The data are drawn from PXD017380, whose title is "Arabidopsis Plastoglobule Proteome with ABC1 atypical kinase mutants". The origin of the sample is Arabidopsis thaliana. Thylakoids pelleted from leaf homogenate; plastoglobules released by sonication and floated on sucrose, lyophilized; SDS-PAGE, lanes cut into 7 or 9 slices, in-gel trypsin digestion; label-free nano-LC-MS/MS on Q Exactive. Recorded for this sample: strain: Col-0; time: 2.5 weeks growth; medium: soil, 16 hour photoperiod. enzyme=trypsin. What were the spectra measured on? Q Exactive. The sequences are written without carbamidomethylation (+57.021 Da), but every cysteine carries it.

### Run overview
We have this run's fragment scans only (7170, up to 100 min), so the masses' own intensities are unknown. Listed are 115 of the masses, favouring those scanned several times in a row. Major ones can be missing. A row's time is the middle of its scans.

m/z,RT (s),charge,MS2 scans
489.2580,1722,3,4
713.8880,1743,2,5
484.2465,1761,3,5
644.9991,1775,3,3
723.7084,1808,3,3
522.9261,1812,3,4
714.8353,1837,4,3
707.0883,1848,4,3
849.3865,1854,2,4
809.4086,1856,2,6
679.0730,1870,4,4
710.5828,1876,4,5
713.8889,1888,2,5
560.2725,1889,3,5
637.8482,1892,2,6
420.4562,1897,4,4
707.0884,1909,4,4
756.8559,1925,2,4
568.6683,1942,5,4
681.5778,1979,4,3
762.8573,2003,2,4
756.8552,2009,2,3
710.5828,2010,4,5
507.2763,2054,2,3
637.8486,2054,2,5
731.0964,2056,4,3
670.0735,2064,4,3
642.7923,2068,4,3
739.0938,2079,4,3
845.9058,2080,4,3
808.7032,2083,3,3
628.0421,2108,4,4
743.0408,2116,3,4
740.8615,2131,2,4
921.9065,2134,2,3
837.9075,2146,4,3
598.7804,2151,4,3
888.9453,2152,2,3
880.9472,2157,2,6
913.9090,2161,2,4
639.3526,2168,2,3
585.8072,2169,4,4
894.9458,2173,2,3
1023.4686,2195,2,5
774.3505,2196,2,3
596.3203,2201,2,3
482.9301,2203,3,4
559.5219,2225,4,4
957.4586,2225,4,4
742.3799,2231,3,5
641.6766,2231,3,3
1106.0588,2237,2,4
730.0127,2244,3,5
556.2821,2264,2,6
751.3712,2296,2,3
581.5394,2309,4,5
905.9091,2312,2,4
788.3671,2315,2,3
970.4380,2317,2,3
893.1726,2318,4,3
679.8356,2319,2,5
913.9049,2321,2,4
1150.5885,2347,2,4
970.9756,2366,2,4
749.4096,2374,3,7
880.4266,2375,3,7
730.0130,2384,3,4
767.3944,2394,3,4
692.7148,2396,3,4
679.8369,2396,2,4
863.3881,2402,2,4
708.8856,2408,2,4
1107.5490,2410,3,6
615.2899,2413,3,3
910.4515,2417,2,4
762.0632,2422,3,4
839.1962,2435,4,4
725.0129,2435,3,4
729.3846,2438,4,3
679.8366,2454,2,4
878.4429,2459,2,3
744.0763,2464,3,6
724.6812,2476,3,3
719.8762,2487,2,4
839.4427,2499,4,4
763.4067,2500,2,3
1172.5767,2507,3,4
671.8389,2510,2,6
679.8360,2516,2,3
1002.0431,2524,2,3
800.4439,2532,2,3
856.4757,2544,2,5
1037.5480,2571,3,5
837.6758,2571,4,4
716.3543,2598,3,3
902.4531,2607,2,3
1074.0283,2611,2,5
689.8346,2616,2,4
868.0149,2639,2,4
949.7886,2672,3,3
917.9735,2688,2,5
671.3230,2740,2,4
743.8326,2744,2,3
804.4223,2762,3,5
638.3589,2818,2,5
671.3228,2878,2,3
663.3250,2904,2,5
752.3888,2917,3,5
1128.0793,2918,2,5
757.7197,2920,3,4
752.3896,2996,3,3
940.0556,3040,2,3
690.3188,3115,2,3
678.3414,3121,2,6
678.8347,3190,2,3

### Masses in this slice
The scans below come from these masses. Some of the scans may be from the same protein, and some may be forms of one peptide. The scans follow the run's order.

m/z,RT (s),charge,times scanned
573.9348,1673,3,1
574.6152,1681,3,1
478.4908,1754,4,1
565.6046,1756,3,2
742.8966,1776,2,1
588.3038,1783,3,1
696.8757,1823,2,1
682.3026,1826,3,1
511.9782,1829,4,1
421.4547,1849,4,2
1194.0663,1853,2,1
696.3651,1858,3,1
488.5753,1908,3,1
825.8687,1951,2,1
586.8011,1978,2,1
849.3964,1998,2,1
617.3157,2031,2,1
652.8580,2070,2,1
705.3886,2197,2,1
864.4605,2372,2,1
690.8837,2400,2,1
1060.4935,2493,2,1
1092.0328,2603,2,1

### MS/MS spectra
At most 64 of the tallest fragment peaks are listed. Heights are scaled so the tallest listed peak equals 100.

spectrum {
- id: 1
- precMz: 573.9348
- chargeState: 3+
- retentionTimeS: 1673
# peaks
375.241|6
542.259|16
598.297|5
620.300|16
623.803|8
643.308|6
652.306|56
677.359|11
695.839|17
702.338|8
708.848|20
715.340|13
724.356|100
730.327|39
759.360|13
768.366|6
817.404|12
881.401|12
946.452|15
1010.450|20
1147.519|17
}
Call: DSTIGVHEETM(+15.99)ESLR (confident)
Protein: COP1-interactive protein 1 (CIP1, F4JZY1)
Ions assigned:
y3: 375.241
y10^2: 623.803
y11-H2O^2: 643.308
y11^2: 652.306
y12^2: 708.848
y13^2: 759.360
y7: 881.401
y8-CH4SO: 946.452
y8: 1010.450
y9: 1147.519

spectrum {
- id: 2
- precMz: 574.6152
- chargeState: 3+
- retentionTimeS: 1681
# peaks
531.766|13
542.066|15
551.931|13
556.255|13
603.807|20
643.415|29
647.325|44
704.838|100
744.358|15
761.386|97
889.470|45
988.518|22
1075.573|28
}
Call: AELDSMSVQKEEVEK (confident)
Protein: COP1-interactive protein 1 (CIP1, F4JZY1)
Ions assigned:
y10^2: 603.807
y11^2: 647.325
y12^2: 704.838
y13^2: 761.386
y7: 889.470
y8: 988.518
y9: 1075.573

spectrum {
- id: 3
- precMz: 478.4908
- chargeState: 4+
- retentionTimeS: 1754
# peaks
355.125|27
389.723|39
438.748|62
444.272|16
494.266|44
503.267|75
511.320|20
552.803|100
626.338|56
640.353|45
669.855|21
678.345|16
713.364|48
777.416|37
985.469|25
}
Call: ENELSSFVEVHEAHKR (confident)
Protein: COP1-interactive protein 1 (CIP1, F4JZY1)
Ions assigned:
b3-H2O: 355.125
y7^2: 438.748
y8-H2O^2: 494.266
y8^2: 503.267
y4: 511.320
y9^2: 552.803
y10^2: 626.338
y5: 640.353
y11^2: 669.855
y12^2: 713.364
y6: 777.416

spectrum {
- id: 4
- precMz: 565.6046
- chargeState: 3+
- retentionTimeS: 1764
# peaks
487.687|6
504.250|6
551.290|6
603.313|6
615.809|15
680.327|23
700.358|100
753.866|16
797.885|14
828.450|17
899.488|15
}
Call: TSFEEW(+15.99)AKPGHFSR (fairly confident)
Protein: Photosystem I P700 chlorophyll a apoprotein A1 (psaA, P56766)
Ions assigned:
y9^2: 551.290
y5: 603.313
y10^2: 615.809
y11^2: 680.327
y6: 700.358
y12^2: 753.866
y7: 828.450
y8: 899.488

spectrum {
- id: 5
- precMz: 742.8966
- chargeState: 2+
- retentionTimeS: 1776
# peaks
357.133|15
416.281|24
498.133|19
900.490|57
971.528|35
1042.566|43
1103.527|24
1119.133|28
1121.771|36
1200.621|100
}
Call: VGQGTAAGQAVEGIAR (fairly confident)
Protein: Small ribosomal subunit protein uS2c (rps2, A0A7G2FND8)
Ions assigned:
y9: 900.490
y10: 971.528
y11: 1042.566
y13: 1200.621

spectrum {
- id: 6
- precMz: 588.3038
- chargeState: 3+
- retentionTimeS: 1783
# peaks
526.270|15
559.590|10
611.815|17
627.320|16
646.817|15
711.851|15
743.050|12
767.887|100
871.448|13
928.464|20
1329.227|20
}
Call: DILEAHK(+27.99)GPFTGQGHK (doubtful)
Protein: Photosystem I P700 chlorophyll a apoprotein A1 (psaA, P56766), if the peptide is right
Ions assigned:
y5: 526.270
y6: 627.320
y12^2: 646.817
b13^2: 711.851
y14^2: 767.887
y8: 871.448
y9: 928.464

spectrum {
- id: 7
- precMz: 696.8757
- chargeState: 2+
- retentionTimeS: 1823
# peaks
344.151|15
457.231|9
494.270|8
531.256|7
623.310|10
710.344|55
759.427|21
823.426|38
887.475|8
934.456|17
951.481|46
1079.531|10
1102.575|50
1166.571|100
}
Call: ILSQQISEM(+15.99)SIK (confident)
Protein: COP1-interactive protein 1 (CIP1, F4JZY1)
Ions assigned:
y4: 494.270
y5: 623.310
y6: 710.344
y7-CH4SO: 759.427
y7: 823.426
y8-NH3: 934.456
y8: 951.481
y9: 1079.531
y10-CH4SO: 1102.575
y10: 1166.571

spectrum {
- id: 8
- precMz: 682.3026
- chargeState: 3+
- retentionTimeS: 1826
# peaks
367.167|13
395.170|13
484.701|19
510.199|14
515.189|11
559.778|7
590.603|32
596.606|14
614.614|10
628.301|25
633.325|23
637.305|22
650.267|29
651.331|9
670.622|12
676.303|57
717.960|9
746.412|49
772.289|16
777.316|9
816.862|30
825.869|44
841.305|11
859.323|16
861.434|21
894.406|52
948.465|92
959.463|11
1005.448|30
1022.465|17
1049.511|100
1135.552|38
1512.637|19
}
Call: ADAHDFDSHTSDLEEISR (confident)
Protein: Photosystem I P700 chlorophyll a apoprotein A1 (psaA, P56766)
Ions assigned:
b4: 395.170
b5: 510.199
internal-HDFD: 515.189
y11-H2O^2: 628.301
y5: 633.325
y11^2: 637.305
prec-H2O^3: 676.303
y6: 746.412
b7: 772.289
y14-H2O^2: 816.862
y14^2: 825.869
b8-H2O: 841.305
b8: 859.323
y7: 861.434
y15^2: 894.406
y8: 948.465
y9: 1049.511

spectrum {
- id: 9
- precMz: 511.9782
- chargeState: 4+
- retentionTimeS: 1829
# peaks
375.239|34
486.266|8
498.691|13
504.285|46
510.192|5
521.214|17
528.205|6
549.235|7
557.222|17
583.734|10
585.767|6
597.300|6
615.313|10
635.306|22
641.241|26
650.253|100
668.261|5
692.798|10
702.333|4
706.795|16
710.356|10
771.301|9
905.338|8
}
Call: ADAHDFDSHTSDLEEISR (fairly confident)
Protein: Photosystem I P700 chlorophyll a apoprotein A1 (psaA, P56766)
Ions assigned:
y3: 375.239
y4-H2O: 486.266
b9^2: 498.691
y4: 504.285
b5: 510.192
b11-H2O^2: 583.734
y5-H2O: 615.313
b12-H2O^2: 641.241
b12^2: 650.253
b13^2: 706.795
b14^2: 771.301

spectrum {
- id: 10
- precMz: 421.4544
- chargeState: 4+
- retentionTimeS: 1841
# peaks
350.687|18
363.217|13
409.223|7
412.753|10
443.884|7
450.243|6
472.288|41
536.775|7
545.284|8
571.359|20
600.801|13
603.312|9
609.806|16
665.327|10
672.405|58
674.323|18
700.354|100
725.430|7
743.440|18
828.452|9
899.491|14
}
Compared with scan 4, the neutral mass is about 12.00 Da lighter. The peaks in common include that scan's y6, y7 and y8. Moved by the same mass, divided by the ion's charge: that scan's y9^2 to 545.284, y10^2 to 609.806, y11^2 to 674.323.
Call: TSFEEW(+3.99)AKPGHFSR (fairly confident)
Protein: Photosystem I P700 chlorophyll a apoprotein A1 (psaA, P56766)
Ions assigned:
y3: 409.223
y8^2: 450.243
y9-NH3^2: 536.775
y9^2: 545.284
y10-H2O^2: 600.801
y10^2: 609.806
y11-H2O^2: 665.327
y11^2: 674.323
y6: 700.354
y7: 828.452
y8: 899.491

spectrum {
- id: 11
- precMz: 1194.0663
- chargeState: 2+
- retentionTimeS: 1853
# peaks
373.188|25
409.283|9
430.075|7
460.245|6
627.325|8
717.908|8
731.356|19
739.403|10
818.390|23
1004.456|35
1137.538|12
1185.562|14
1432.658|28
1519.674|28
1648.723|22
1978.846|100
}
Call: IPVVSQDESGNGSLGESPSSSPEK (fairly confident)
Protein: ADP,ATP carrier protein 1, chloroplastic (AATP1, Q39002)
Ions assigned:
b4: 409.283
y4: 460.245
y7: 731.356
b7: 739.403
y8: 818.390
y10: 1004.456
y23^2: 1137.538
prec-NH3^2: 1185.562
y15: 1432.658
y16: 1519.674
y17: 1648.723
y20: 1978.846

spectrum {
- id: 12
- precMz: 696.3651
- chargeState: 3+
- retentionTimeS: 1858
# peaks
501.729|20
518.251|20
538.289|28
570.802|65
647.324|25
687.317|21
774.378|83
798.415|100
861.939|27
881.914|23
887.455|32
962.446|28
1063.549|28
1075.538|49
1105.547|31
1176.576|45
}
Call: KNPPTPYITSTLQQDAANK (fairly confident)
Protein: DNA topoisomerase (At4g31210, F4JRX3)
Ions assigned:
y5: 518.251
b5: 538.289
y7: 774.378
b7: 798.415
y8: 887.455
y10: 1075.538
y11: 1176.576

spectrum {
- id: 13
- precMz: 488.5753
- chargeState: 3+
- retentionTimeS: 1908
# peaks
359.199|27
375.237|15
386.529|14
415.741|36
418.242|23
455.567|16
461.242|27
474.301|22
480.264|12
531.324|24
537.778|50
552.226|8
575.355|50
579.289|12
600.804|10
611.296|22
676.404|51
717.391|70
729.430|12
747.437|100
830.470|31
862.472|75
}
Call: ELM(+15.99)DELGELKDR (confident)
Protein: COP1-interactive protein 1 (CIP1, F4JZY1)
Ions assigned:
y6^2: 359.199
y7^2: 415.741
y3: 418.242
y8^2: 480.264
y4: 531.324
y9^2: 537.778
y10^2: 611.296
y6: 717.391
y7: 830.470

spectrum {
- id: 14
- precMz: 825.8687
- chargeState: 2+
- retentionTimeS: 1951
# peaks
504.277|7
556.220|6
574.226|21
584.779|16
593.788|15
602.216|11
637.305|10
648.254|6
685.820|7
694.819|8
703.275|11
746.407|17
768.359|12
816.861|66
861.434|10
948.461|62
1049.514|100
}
Compared with scan 8, the neutral mass is about 394.16 Da lighter. The peaks in common include scan 8's y6, y7, y8, y9 and y11^2.
Call: DFDSHTSDLEEISR (confident)
Protein: Photosystem I P700 chlorophyll a apoprotein A1 (psaA, P56766)
Ions assigned:
y4: 504.277
b10^2: 574.226
y10-H2O^2: 584.779
y10^2: 593.788
b5: 602.216
y11^2: 637.305
y12-H2O^2: 685.820
y12^2: 694.819
b6: 703.275
y6: 746.407
y13^2: 768.359
prec-H2O^2: 816.861
y7: 861.434
y8: 948.461
y9: 1049.514

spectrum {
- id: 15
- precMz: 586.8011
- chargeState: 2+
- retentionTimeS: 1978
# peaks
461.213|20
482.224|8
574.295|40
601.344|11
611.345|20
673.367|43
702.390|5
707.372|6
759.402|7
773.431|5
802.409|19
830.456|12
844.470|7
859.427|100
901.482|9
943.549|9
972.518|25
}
Call: EALGEVLNGDR (confident)
Protein: Transmembrane 9 superfamily member 2 (TMN2, Q940S0) (or a close relative)
Ions assigned:
y4: 461.213
b5-H2O: 482.224
y5: 574.295
y6: 673.367
y7: 802.409
y8: 859.427
y9: 972.518

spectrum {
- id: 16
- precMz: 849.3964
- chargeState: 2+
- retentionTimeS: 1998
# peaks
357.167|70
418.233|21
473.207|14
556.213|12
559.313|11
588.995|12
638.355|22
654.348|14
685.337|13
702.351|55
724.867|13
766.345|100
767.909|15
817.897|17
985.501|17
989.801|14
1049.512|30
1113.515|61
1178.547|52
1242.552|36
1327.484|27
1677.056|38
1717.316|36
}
Call: IDQVESLM(+15.99)PLMDM(+31.99)K (doubtful); IDQVESLM(+15.99)PLM(+31.99)DMK (doubtful)
Protein: Spliceosome-associated protein 130 A (SAP130A, P0DKL4), if the peptide is right
Ions assigned, assuming the first:
y4: 556.213
y6: 766.345
y9: 1113.515
y10-CH4SO: 1178.547
y10: 1242.552

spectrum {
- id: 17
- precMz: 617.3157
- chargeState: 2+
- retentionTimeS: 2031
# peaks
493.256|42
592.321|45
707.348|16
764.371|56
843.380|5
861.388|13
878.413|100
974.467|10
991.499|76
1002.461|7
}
Call: EILNGDVGGGFR (confident)
Protein: Photosystem I P700 chlorophyll a apoprotein A1 (psaA, P56766)
Ions assigned:
y5: 493.256
y6: 592.321
y7: 707.348
y8: 764.371
y9-NH3: 861.388
y9: 878.413
y10-NH3: 974.467
y10: 991.499

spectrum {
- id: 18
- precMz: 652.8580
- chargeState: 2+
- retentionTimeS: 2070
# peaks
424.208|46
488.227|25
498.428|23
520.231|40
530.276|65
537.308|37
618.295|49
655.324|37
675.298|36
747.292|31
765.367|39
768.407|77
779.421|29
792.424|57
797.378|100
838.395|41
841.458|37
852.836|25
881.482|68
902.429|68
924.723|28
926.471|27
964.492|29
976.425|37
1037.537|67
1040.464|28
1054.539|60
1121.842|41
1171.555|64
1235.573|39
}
Call: HIQFEILYNK (leaning)
Protein: Transmembrane 9 superfamily member 2 (TMN2, Q940S0) (or a close relative), if the peptide is right
Ions assigned:
y4: 537.308
b5: 655.324
b6: 768.407
y6: 779.421
b7: 881.482
y8-NH3: 1037.537
y8: 1054.539

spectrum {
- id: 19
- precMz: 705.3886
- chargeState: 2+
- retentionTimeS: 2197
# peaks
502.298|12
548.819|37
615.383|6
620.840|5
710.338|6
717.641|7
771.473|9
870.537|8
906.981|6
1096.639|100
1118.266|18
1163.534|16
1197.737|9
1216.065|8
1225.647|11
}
Call: SPEPEVK(+27.99)ILVDR (tentative)
Protein: Photosystem I P700 chlorophyll a apoprotein A1 (psaA, P56766), if the peptide is right
Ions assigned:
y4: 502.298
y9^2: 548.819
y5: 615.383
y6: 771.473
y7: 870.537
y9: 1096.639

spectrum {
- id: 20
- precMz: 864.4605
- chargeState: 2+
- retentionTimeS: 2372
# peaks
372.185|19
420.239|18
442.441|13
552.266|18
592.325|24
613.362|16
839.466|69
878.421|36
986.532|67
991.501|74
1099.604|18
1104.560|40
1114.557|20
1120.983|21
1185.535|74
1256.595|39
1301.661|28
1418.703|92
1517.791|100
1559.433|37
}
Against scan 17, this peptide measures about 494.29 Da heavier. Shared peaks include that scan's y6, y9 and y10.
Call: PIVGQEILNGDVGGGFR (fairly confident)
Protein: Photosystem I P700 chlorophyll a apoprotein A1 (psaA, P56766)
Ions assigned:
y6: 592.325
y9: 878.421
y10: 991.501
y11: 1104.560
y14: 1418.703
y15: 1517.791

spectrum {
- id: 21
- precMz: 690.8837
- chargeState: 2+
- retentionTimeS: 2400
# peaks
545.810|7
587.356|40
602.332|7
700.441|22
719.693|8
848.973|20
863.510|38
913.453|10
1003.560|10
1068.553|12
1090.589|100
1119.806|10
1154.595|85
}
Call: IISGM(+15.99)YLGEILR (fairly confident)
Protein: Hexokinase-1 (HXK1, Q42525) (or a close relative)
Ions assigned:
y5: 587.356
y6: 700.441
y7: 863.510
y9-CH4SO: 1003.560
y10-CH4SO: 1090.589
y10: 1154.595

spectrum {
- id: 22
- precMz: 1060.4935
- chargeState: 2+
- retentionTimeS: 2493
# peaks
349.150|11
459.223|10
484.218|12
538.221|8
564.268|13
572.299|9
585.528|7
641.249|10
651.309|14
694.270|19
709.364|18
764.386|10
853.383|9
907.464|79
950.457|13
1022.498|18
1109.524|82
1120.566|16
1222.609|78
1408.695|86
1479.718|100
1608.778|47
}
Call: FSNYEAWLSDPTHIGPSAQ (confident)
Protein: Photosystem I P700 chlorophyll a apoprotein A1 (psaA, P56766)
Ions assigned:
b3: 349.150
y5: 459.223
y6: 572.299
b5: 641.249
b6-H2O: 694.270
y7: 709.364
y9: 907.464
y10: 1022.498
y11: 1109.524
y12: 1222.609
y13: 1408.695
y14: 1479.718
y15: 1608.778

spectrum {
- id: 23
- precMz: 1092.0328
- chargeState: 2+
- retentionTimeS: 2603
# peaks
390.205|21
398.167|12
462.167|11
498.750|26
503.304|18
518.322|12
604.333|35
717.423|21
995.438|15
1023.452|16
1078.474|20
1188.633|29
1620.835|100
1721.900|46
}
Call: M(+15.99)ANETGLDFTEQIITLENK (fairly confident)
Protein: Acetyl-coenzyme A carboxylase carboxyl transferase subunit alpha, chloroplastic (CAC3, Q9LD43)
Ions assigned:
y3: 390.205
b4-CH4SO: 398.167
b4: 462.167
y5: 604.333
y6: 717.423
y10: 1188.633
y14: 1620.835
y15: 1721.900

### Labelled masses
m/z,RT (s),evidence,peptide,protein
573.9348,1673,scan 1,DSTIGVHEETM(+15.99)ESLR,CIP1
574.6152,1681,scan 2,AELDSMSVQKEEVEK,CIP1
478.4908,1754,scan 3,ENELSSFVEVHEAHKR,CIP1
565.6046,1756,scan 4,TSFEEW(+15.99)AKPGHFSR,psaA
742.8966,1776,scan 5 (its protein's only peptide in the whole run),VGQGTAAGQAVEGIAR,rps2 (rests on one peptide)
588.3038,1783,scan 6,DILEAHK(+27.99)GPFTGQGHK (only a guess),"psaA, if the peptide is right"
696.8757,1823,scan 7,ILSQQISEM(+15.99)SIK,CIP1
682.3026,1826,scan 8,ADAHDFDSHTSDLEEISR,psaA
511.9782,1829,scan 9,ADAHDFDSHTSDLEEISR,psaA
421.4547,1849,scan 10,TSFEEW(+3.99)AKPGHFSR,psaA
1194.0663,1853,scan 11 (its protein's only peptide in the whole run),IPVVSQDESGNGSLGESPSSSPEK,AATP1 (rests on one peptide)
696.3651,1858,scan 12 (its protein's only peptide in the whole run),KNPPTPYITSTLQQDAANK,DNA topoisomerase (F4JRX3) (rests on one peptide)
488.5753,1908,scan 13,ELM(+15.99)DELGELKDR,CIP1
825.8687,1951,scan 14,DFDSHTSDLEEISR,psaA
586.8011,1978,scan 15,EALGEVLNGDR,TMN2 (or a close relative)
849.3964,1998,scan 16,IDQVESLM(+15.99)PLMDM(+31.99)K (only a guess),"SAP130A, if the peptide is right"
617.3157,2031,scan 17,EILNGDVGGGFR,psaA
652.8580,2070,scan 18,HIQFEILYNK (uncertain),"TMN2 (or a close relative), if the peptide is right"
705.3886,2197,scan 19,SPEPEVK(+27.99)ILVDR (only a guess),"psaA, if the peptide is right"
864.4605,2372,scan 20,PIVGQEILNGDVGGGFR,psaA
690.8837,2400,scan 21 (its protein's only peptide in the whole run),IISGM(+15.99)YLGEILR,HXK1 (or a close relative) (rests on one peptide)
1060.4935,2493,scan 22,FSNYEAWLSDPTHIGPSAQ,psaA
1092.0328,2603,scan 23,M(+15.99)ANETGLDFTEQIITLENK,CAC3

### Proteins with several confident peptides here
- Scans 1, 2, 3, 7 and 13: 5 peptides of COP1-interactive protein 1 (CIP1, F4JZY1). These scans cover residues 664-675, 835-850, 886-897, 1121-1135 and 1362-1376 of its 1586 residues.
- Scans 4, 8, 9, 10, 14, 17, 20 and 22: 6 peptides of Photosystem I P700 chlorophyll a apoprotein A1 (psaA, P56766). These scans cover residues 21-34, 51-68, 95-113 and 117-133 of its 750 residues. Scans 6 and 19 may belong here too.